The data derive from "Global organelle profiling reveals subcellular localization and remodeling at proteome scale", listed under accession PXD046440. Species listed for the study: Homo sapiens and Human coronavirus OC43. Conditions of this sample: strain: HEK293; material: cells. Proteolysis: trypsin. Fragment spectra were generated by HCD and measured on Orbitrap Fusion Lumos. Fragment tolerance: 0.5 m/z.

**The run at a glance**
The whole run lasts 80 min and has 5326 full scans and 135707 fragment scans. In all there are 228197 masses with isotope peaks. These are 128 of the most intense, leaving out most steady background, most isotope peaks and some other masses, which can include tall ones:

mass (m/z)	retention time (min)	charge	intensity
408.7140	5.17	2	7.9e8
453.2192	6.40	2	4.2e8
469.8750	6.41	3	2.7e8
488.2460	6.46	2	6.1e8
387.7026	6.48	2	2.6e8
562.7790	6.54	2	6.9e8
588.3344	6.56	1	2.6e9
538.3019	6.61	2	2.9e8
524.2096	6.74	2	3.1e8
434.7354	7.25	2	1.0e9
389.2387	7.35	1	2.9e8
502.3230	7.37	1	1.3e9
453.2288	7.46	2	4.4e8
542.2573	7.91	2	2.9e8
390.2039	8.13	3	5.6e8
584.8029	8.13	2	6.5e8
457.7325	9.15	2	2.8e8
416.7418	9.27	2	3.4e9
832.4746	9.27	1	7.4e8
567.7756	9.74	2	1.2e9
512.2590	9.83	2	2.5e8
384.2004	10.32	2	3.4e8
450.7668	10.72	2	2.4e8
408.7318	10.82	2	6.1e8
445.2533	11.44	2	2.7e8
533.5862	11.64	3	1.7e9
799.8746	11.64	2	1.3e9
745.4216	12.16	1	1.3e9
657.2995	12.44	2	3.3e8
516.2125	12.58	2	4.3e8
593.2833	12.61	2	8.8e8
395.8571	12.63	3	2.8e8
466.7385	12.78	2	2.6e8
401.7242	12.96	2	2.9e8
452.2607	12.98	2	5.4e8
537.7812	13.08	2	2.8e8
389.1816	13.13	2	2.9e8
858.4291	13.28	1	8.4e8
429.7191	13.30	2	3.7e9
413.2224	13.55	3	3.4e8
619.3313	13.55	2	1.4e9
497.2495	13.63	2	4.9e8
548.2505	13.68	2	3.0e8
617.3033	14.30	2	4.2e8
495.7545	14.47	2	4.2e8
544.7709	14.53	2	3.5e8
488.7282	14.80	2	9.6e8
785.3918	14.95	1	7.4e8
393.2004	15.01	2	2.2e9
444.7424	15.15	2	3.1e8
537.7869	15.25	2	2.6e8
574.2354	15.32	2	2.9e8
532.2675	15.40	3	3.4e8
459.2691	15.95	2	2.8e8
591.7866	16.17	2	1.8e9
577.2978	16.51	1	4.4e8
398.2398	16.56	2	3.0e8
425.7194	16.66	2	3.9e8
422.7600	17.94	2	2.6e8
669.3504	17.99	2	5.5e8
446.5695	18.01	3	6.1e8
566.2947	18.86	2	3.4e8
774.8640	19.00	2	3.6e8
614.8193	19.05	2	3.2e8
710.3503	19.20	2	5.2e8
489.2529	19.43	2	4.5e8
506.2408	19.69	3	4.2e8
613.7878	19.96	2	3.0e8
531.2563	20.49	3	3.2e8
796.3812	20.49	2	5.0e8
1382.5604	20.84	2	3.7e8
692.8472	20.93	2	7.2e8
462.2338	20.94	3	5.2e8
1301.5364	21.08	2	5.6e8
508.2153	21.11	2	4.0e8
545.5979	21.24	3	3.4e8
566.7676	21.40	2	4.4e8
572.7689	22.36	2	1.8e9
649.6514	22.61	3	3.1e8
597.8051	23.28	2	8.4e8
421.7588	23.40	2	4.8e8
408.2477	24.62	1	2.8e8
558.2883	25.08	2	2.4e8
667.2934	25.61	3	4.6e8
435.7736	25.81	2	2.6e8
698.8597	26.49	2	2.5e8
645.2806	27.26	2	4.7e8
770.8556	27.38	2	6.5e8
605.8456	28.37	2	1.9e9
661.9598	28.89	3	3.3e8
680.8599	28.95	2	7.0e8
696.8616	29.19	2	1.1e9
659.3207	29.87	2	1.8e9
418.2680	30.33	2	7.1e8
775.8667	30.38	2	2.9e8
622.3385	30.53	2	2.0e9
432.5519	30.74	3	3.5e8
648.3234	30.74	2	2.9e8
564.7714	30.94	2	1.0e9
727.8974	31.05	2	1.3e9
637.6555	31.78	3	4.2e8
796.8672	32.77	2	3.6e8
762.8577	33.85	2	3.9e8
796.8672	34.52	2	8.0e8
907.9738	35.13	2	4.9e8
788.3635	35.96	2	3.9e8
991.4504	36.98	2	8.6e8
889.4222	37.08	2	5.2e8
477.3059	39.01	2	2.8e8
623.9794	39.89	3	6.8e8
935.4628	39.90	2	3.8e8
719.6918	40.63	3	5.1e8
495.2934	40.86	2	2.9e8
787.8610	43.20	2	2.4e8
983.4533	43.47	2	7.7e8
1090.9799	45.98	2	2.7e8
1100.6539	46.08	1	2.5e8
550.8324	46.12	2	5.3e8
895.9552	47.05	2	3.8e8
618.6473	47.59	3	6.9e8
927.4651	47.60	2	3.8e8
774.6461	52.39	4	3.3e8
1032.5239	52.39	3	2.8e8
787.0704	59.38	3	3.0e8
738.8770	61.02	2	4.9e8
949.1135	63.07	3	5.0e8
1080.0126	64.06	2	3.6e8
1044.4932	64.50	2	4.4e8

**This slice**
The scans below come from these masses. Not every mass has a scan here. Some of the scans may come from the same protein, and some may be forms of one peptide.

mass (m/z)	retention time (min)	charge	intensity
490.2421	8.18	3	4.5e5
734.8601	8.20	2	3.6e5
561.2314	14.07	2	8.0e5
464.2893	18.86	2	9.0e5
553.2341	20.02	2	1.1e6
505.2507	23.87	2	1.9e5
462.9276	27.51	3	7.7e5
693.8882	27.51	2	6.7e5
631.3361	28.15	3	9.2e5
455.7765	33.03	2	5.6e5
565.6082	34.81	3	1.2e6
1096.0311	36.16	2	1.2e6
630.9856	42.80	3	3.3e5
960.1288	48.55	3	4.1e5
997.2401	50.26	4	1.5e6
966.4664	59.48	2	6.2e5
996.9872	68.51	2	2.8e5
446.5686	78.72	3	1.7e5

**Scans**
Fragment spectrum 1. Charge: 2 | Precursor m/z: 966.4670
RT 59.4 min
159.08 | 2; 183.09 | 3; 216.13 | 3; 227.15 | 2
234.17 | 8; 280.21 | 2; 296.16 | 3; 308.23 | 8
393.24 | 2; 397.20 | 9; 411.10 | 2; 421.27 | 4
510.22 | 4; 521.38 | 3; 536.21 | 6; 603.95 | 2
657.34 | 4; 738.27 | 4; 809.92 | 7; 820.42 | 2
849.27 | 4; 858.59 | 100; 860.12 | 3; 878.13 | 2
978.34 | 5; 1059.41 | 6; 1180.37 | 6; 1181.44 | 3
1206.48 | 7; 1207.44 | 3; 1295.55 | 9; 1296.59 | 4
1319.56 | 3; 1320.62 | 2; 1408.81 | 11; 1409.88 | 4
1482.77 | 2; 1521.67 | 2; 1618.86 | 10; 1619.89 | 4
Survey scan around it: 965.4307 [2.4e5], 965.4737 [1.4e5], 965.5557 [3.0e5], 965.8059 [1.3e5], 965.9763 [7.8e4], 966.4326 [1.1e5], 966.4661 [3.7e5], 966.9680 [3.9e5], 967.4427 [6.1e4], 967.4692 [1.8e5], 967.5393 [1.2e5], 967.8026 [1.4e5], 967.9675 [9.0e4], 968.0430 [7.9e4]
Annotated peaks: 234.17 = y2 | 397.20 = y3 | 510.22 = y4 | 657.34 = y5 | 820.42 = y6 | 978.34 = y8 | 1180.37 = y10 | 1295.55 = y11 | 1408.81 = y12 | 1521.67 = y13 | 1618.86 = y14 | 809.92 = y14 2+ | 858.59 = y15 2+ | 411.10 = b4 | 216.13 = y2-H2O | 296.16 = b3-H2O | 393.24 = b4-H2O | 1181.44 = y10 isotope | 1296.59 = y11 isotope | 1409.88 = y12 isotope | 1619.89 = y14 isotope
Interpretation: N(deam)TPPILDSDGTYFLYSK (95%)

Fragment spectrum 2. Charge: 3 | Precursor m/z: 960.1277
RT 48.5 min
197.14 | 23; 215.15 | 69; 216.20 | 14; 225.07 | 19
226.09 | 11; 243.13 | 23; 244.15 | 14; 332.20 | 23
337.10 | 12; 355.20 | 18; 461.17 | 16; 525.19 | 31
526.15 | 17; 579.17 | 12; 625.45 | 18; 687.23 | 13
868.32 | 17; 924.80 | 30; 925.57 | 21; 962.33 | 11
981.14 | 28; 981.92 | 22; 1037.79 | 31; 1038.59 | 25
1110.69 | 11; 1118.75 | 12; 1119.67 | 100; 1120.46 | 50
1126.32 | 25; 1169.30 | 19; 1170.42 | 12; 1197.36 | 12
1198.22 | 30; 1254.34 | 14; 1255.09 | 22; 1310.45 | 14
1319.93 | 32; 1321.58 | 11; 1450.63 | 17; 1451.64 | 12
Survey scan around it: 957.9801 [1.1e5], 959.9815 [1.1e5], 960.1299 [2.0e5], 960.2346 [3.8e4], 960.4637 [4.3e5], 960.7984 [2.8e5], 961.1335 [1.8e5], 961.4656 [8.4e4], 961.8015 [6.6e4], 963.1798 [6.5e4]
Annotated peaks: 332.20 = y3 | 461.17 = y4 | 687.23 = y6 | 962.33 = y8 | 1321.58 = y11 | 924.80 = y16 2+ | 981.14 = y17 2+ | 1037.79 = y18 2+ | 1197.36 = y21 2+ | 1254.34 = y22 2+ | 243.13 = b2 | 225.07 = b2-H2O | 525.19 = b5-H2O | 215.15 = a2
Interpretation: EIENGVYLINGQVKDEDC(cam)DLLEGQK (99%)
Protein: Protein odr-4 homolog (ODR4, Q5SWX8)

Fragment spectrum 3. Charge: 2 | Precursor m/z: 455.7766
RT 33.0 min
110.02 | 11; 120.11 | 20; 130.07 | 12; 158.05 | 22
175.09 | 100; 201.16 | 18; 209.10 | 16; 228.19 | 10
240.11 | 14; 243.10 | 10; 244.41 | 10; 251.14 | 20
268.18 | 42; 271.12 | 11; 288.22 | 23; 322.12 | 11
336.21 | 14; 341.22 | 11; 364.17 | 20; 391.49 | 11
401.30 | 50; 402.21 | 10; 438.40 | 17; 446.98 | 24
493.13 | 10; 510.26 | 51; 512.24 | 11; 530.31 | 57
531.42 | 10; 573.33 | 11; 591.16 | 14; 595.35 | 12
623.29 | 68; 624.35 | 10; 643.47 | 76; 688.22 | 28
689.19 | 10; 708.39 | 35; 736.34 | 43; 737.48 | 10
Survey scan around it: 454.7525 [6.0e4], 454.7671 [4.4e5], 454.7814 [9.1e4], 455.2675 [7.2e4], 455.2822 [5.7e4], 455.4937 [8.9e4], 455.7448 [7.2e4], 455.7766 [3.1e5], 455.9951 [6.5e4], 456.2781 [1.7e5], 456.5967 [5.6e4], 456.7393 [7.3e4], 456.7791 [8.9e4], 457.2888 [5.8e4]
Annotated peaks: 175.09 = y1 | 288.22 = y2 | 401.30 = y3 | 530.31 = y4 | 643.47 = y5 | 268.18 = b2 | 510.26 = b4 | 623.29 = b5 | 736.34 = b6 | 158.05 = y1-NH3 | 251.14 = b2-NH3 | 364.17 = b3-NH3 | 240.11 = a2 | 595.35 = a5 | 446.98 = p-H2O 2+ | 402.21 = y3 isotope | 531.42 = y4 isotope | 624.35 = b5 isotope | 737.48 = b6 isotope
Interpretation: (pyro)-QRIELLR (50%) / (pyro)-QRLELIR (50%)
Leucine and isoleucine cannot be told apart here.
Protein: Aspartate--tRNA ligase, mitochondrial (DARS2, Q6PI48) (or a close relative)

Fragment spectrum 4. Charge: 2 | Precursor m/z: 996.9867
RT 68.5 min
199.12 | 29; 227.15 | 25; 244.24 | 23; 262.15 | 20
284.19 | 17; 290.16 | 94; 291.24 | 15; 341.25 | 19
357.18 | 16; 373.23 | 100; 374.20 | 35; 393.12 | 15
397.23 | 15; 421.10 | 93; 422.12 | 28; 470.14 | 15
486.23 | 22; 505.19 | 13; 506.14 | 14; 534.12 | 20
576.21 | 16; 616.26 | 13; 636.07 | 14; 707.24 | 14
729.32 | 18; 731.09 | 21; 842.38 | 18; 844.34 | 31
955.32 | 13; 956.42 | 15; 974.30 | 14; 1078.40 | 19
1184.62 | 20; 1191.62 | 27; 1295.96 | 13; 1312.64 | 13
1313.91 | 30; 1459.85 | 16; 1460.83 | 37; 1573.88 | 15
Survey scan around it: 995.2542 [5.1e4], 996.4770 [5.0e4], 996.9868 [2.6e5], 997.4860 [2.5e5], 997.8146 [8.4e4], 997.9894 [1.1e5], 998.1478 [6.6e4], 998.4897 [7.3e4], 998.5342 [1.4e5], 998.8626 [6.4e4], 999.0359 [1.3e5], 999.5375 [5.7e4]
Annotated peaks: 373.23 = y3 | 486.23 = y4 | 729.32 = y6 | 842.38 = y7 | 1312.64 = y11 | 1459.85 = y12 | 290.16 = b2 | 421.10 = b3 | 534.12 = b4 | 262.15 = a2 | 393.12 = a3 | 506.14 = a4 | 374.20 = y3 isotope | 422.12 = b3 isotope
Interpretation: C(cam)EMLFEDLLLNEIPEK (99%)
Protein: Protein odr-4 homolog (ODR4, Q5SWX8)

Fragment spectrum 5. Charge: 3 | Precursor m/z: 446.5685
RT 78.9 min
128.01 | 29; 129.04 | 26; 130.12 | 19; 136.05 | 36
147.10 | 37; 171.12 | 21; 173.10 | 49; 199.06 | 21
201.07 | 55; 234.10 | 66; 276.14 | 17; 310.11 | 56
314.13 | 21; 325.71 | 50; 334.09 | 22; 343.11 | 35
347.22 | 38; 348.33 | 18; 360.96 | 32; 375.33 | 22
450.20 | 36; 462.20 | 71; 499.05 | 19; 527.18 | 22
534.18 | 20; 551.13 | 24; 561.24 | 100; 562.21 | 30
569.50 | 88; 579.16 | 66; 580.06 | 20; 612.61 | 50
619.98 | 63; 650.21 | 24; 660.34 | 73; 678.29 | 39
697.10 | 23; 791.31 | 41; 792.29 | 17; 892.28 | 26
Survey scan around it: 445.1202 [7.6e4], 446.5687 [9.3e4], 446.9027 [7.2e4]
Annotated peaks: 147.10 = y1 | 234.10 = y2 | 347.22 = y3 | 199.06 = b2-NH3
Interpretation: SQMLKQM(ox)QLSK (70%) / SQM(ox)LKQMQLSK (15%)
Positional isomers that this scan does not fully resolve.
Protein: Solute carrier family 12 member 7 (SLC12A7, Q9Y666)

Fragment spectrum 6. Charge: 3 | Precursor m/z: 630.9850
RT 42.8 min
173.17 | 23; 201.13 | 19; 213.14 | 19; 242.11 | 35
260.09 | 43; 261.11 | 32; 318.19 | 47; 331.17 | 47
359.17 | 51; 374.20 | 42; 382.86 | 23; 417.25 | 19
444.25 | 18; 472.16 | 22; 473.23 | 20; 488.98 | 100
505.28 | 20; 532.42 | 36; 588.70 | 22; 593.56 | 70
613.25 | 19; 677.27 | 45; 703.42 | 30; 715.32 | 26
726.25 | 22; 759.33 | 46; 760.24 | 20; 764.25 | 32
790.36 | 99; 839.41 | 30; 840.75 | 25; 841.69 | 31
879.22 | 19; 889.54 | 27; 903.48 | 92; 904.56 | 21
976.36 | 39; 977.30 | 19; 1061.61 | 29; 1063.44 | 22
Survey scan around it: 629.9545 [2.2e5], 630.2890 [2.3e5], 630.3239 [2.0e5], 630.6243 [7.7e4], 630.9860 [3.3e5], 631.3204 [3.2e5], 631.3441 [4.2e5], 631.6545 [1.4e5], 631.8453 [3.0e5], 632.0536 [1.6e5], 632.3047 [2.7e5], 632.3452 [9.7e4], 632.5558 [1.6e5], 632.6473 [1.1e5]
Annotated peaks: 505.28 = y4 | 764.25 = y7 | 382.86 = y7 2+ | 879.22 = y8 | 976.36 = y9 | 488.98 = y9 2+ | 1063.44 = y10 | 532.42 = y10 2+ | 588.70 = y11 2+ | 759.33 = y14 2+ | 840.75 = y15 2+ | 889.54 = y16 2+ | 593.56 = y16 3+ | 374.20 = b3 | 715.32 = b6 | 977.30 = y9 isotope
Interpretation: LPYLVELSPDGSDSRDK (99%)
Protein: Isoform 2 of Afadin (AFDN, P55196-1) (or a close relative)

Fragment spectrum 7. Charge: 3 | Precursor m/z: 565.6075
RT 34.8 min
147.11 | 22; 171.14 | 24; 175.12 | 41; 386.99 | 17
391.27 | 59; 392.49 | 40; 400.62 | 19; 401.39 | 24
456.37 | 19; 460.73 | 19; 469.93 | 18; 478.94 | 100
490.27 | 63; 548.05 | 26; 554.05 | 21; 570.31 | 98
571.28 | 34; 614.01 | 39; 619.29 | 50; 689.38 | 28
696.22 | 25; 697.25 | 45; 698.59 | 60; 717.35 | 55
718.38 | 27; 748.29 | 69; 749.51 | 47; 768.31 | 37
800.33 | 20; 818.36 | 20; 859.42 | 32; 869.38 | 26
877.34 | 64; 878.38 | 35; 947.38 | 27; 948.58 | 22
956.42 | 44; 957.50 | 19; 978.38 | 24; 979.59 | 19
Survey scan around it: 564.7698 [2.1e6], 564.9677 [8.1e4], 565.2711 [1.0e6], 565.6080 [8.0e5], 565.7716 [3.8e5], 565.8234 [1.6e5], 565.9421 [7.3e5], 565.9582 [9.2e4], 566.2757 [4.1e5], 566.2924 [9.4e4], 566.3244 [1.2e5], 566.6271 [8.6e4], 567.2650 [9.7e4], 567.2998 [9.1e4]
Annotated peaks: 175.12 = y1 | 391.27 = y3 | 490.27 = y4 | 619.29 = y5 | 748.29 = y6 | 877.34 = y7 | 978.38 = y8 | 456.37 = b3 | 570.31 = b4 | 717.35 = b5 | 818.36 = b6 | 947.38 = b7 | 696.22 = b11 2+ | 800.33 = b6-H2O | 400.62 = b6-H2O 2+ | 689.38 = a5 | 571.28 = b4 isotope | 718.38 = b5 isotope | 878.38 = y7 isotope
Interpretation: RLWNFTEEEVSER (99%)
Protein: Protein odr-4 homolog (ODR4, Q5SWX8)

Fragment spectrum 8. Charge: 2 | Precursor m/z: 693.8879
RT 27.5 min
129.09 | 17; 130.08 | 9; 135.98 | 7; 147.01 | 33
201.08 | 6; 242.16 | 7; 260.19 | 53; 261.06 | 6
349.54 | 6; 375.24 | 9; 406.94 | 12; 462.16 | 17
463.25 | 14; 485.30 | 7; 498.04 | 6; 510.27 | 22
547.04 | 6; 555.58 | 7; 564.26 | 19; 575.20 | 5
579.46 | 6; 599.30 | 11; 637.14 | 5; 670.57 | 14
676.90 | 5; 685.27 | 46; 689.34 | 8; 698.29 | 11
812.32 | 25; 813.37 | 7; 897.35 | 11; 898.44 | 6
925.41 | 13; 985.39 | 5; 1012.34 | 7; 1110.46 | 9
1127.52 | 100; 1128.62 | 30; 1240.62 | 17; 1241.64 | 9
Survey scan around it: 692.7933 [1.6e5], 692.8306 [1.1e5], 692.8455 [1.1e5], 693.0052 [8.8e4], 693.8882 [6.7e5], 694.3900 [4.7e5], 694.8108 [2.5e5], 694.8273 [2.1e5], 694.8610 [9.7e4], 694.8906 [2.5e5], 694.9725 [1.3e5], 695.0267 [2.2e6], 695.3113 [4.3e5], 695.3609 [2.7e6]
Annotated peaks: 147.01 = y1 | 260.19 = y2 | 375.24 = y3 | 462.16 = y4 | 575.20 = y5 | 689.34 = y6 | 485.30 = b5 | 599.30 = b6 | 698.29 = b7 | 812.32 = b8 | 406.94 = b8 2+ | 925.41 = b9 | 1127.52 = b11 | 564.26 = b11 2+ | 1240.62 = b12 | 242.16 = y2-H2O | 1110.46 = b11-NH3 | 129.09 = a1 or y1-H2O | 685.27 = p-H2O 2+ | 813.37 = b8 isotope | 1128.62 = b11 isotope | 1241.64 = b12 isotope
Interpretation: RATGVNVNISDLK (99%)
Protein: Lysophospholipase D GDPD1 (GDPD1, Q8N9F7)

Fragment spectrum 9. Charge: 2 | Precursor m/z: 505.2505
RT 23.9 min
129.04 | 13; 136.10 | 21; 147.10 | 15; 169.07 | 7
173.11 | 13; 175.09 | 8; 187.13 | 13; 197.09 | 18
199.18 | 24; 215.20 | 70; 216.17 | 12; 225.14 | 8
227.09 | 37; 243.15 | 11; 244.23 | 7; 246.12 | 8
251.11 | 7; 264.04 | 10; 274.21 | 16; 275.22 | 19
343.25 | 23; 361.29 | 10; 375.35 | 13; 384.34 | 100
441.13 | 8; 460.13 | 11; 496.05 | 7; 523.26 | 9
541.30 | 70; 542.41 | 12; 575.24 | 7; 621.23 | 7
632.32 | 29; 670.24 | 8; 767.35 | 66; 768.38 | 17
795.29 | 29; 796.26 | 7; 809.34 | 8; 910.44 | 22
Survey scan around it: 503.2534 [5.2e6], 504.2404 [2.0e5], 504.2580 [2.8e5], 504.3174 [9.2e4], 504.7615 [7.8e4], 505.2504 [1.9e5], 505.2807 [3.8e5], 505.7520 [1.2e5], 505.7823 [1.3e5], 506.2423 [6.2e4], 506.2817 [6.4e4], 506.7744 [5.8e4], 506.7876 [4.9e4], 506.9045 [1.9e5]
Annotated peaks: 175.09 = y1 | 274.21 = y2 | 361.29 = y3 | 460.13 = y4 | 575.24 = y5 | 632.32 = y6 | 795.29 = y7 | 910.44 = y8 | 215.20 = b2 | 343.25 = y3-H2O | 197.09 = b2-H2O | 187.13 = a2 | 621.23 = a6 | 136.10 = Imm-Y | 796.26 = y7 isotope
Interpretation: VDYGDVSVR (99%)
Protein: Polypeptide N-acetylgalactosaminyltransferase 13 (GALNT13, Q8IUC8)

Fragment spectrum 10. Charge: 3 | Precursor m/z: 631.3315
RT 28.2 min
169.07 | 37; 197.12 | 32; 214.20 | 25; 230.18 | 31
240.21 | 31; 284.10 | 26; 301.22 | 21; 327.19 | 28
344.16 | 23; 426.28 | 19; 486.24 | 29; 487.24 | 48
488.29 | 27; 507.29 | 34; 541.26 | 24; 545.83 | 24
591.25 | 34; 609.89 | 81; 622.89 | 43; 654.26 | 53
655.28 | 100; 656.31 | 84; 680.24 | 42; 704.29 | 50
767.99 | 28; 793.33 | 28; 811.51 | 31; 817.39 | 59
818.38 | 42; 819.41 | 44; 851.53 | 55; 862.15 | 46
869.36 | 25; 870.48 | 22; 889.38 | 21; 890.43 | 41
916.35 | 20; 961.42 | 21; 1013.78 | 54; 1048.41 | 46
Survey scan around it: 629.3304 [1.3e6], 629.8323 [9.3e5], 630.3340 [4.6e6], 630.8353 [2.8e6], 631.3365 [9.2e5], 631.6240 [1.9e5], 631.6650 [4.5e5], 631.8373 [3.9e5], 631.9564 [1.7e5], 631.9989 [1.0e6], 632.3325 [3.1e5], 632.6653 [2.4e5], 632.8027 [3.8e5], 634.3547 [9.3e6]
Annotated peaks: none made
Interpretation: unassigned

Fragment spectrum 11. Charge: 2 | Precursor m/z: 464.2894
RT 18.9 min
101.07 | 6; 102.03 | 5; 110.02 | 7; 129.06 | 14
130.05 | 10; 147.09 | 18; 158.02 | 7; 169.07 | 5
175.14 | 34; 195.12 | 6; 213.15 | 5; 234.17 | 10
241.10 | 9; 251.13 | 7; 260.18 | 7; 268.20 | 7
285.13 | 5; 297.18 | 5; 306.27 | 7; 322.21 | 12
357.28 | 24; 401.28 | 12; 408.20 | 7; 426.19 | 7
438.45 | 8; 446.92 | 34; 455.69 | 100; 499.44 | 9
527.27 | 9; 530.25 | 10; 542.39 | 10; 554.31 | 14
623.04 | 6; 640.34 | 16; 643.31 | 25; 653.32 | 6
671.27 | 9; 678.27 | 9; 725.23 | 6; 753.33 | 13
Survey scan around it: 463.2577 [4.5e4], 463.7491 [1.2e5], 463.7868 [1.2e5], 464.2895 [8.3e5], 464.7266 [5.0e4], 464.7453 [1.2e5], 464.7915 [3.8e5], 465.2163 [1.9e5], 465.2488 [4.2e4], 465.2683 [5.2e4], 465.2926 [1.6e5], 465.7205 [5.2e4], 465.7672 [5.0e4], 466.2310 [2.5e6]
Annotated peaks: 175.14 = y1 | 401.28 = y3 | 530.25 = y4 | 643.31 = y5 | 322.21 = y5 2+ | 285.13 = b2 | 527.27 = b4 | 640.34 = b5 | 753.33 = b6 | 158.02 = y1-NH3 | 268.20 = b2-NH3 | 101.07 = a1 | 455.69 = p-H2O 2+
Interpretation: QRIELLR (50%) / QRLELIR (50%)
Leucine and isoleucine cannot be told apart here.
Protein: Aspartate--tRNA ligase, mitochondrial (DARS2, Q6PI48) (or a close relative)

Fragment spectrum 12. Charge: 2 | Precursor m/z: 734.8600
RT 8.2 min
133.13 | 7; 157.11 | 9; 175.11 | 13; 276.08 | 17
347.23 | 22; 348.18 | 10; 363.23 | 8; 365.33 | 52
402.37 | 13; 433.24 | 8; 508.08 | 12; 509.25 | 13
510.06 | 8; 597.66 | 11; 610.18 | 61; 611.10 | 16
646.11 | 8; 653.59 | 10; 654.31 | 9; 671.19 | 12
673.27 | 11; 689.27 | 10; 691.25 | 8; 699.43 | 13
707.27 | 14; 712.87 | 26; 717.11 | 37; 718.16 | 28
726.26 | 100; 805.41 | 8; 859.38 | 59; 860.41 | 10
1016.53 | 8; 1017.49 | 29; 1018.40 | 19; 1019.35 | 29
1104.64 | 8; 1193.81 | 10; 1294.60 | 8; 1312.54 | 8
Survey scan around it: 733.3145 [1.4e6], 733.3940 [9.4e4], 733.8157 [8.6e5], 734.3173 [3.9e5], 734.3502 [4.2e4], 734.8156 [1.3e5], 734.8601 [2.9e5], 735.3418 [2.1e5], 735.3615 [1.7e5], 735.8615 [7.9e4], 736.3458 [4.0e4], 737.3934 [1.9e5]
Annotated peaks: 175.11 = y1 | 610.18 = y5 | 363.23 = y6 2+ | 1312.54 = y12 | 673.27 = b6 | 859.38 = b8 | 157.11 = y1-H2O | 707.27 = y6-H2O | 611.10 = y5 isotope | 860.41 = b8 isotope
Interpretation: RSTTQVADSGYQR (90%)
Protein: Exocyst complex component 4 (EXOC4, Q96A65)

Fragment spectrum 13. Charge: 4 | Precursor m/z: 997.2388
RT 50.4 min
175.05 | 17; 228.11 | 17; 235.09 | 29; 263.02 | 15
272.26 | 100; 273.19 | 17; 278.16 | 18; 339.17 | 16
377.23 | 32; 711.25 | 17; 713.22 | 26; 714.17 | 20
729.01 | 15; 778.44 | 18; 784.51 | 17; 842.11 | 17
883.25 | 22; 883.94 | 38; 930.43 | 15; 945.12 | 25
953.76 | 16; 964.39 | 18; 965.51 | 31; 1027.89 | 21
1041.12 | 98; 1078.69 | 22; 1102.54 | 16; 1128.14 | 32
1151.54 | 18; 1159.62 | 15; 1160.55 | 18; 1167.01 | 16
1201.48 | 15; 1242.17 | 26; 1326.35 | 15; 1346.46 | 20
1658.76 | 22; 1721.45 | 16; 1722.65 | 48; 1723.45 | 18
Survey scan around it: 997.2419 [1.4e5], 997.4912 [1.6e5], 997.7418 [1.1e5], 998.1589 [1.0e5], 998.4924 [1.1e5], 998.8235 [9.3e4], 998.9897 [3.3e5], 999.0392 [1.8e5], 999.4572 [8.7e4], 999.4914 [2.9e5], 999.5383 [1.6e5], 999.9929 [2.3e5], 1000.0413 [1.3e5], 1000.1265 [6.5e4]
Annotated peaks: 175.05 = y1 | 713.22 = y7 | 729.01 = y13 2+ | 778.44 = y14 2+ | 883.94 = y16 2+ | 930.43 = y26 3+ | 1078.69 = y30 3+ | 263.02 = b2 | 377.23 = b3 | 1167.01 = b31 3+ | 228.11 = y2-H2O | 235.09 = a2
Interpretation: VYNLDFNPPHVHGIDDVTGEPLVQQEDDKPEAVAAR as its M+1 isotope (70%)
Protein: Adenylate kinase 4, mitochondrial (AK4, P27144), if the peptide is right

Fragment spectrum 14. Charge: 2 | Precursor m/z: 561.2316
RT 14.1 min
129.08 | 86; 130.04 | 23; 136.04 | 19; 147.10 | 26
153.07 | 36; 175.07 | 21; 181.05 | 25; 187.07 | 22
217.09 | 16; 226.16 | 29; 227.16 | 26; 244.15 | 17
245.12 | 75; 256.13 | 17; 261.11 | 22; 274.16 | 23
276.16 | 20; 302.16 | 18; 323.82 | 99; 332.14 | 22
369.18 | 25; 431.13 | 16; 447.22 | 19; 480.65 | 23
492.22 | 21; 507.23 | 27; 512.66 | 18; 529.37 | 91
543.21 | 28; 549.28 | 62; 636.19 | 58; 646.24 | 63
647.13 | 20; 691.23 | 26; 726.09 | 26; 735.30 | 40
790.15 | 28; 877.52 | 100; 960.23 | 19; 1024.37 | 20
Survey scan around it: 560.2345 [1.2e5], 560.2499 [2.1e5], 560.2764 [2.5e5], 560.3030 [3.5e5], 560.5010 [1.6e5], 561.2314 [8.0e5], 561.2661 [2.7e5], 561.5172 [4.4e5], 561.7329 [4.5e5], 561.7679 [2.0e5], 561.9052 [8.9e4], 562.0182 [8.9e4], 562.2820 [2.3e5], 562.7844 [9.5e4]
Annotated peaks: 147.10 = y1 | 261.11 = y2 | 332.14 = y3 | 447.22 = y4 | 691.23 = y6 | 877.52 = y7 | 1024.37 = y8 | 512.66 = y8 2+ | 245.12 = b2 | 431.13 = b3 | 790.15 = b6 | 129.08 = y1-H2O | 244.15 = y2-NH3 | 217.09 = a2
Interpretation: PM(ox)WEDDANK (99%)
Protein: Eukaryotic translation initiation factor 4E type 2 (EIF4E2, O60573)

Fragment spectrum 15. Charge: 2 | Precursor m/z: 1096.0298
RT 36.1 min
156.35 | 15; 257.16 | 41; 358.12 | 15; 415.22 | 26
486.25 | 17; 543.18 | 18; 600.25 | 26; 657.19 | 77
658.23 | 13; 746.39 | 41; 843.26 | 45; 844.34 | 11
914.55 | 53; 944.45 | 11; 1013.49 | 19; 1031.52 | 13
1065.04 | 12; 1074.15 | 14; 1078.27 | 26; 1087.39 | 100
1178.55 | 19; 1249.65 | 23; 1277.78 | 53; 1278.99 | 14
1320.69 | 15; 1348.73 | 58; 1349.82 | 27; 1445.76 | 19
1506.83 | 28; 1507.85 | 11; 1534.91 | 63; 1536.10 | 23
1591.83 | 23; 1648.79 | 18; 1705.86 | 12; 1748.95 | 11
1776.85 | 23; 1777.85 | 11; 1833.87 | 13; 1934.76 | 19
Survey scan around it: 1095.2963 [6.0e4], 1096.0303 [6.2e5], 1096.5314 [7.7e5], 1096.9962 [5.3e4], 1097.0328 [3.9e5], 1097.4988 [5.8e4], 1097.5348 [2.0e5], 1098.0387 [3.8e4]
Annotated peaks: none made
Interpretation: no reliable match

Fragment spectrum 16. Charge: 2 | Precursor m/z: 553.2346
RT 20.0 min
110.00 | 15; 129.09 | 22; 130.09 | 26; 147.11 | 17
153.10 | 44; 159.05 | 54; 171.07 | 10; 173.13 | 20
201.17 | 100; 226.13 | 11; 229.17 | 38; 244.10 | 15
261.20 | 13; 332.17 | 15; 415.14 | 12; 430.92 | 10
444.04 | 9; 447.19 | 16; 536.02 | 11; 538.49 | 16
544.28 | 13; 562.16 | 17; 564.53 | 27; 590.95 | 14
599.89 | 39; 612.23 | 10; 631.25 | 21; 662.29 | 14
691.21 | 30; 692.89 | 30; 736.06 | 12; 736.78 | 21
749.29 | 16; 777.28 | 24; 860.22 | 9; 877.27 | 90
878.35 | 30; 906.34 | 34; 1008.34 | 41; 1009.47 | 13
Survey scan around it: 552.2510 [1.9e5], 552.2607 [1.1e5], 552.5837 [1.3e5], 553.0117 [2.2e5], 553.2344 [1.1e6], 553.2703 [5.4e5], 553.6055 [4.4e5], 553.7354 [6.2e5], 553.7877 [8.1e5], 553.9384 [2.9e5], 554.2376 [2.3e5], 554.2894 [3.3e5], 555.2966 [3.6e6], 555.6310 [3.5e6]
Against scan 14, the neutral mass is about 15.99 Da lighter. The peaks in common include that scan's y1, y2, y3, y4, y6 and y7. Shifted by that mass: that scan's b2 to 229.17, b3 to 415.14, y8 to 1008.34.
Annotated peaks: 147.11 = y1 | 261.20 = y2 | 332.17 = y3 | 447.19 = y4 | 562.16 = y5 | 691.21 = y6 | 877.27 = y7 | 1008.34 = y8 | 229.17 = b2 | 415.14 = b3 | 129.09 = y1-H2O | 130.09 = y1-NH3 | 244.10 = y2-NH3 | 201.17 = a2 | 631.25 = a5 | 159.05 = Imm-W | 878.35 = y7 isotope | 1009.47 = y8 isotope
Interpretation: PMWEDDANK (99%)
Protein: Eukaryotic translation initiation factor 4E type 2 (EIF4E2, O60573)

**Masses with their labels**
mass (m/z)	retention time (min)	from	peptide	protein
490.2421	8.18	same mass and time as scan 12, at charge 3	RSTTQVADSGYQR	EXOC4
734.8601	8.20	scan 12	RSTTQVADSGYQR	EXOC4
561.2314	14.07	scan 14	PM(ox)WEDDANK	EIF4E2
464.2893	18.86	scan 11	QRIELLR (I or L uncertain)	DARS2 (or a close relative)
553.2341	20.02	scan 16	PMWEDDANK	EIF4E2
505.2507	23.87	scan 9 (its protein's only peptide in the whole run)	VDYGDVSVR	GALNT13 (rests on one peptide)
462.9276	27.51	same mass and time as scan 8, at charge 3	RATGVNVNISDLK	GDPD1
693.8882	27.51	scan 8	RATGVNVNISDLK	GDPD1
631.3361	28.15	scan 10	unlabelled	-
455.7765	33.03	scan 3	(pyro)-QRIELLR (I or L uncertain)	DARS2 (or a close relative)
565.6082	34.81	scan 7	RLWNFTEEEVSER	ODR4
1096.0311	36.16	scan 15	unlabelled	-
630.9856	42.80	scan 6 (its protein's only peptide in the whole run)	LPYLVELSPDGSDSRDK	AFDN (or a close relative) (rests on one peptide)
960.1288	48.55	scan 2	EIENGVYLINGQVKDEDC(cam)DLLEGQK	ODR4
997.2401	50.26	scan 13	VYNLDFNPPHVHGIDDVTGEPLVQQEDDKPEAVAAR as its M+1 isotope (uncertain)	AK4, if the peptide is right
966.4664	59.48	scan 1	N(deam)TPPILDSDGTYFLYSK	-
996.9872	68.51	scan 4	C(cam)EMLFEDLLLNEIPEK	ODR4
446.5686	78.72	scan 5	SQMLKQM(ox)QLSK (site uncertain)	SLC12A7

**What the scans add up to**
- Scans 2, 4 and 7: 3 peptides of Protein odr-4 homolog (ODR4, Q5SWX8). These scans cover residues 123-135, 214-238 and 317-332 of its 454 residues.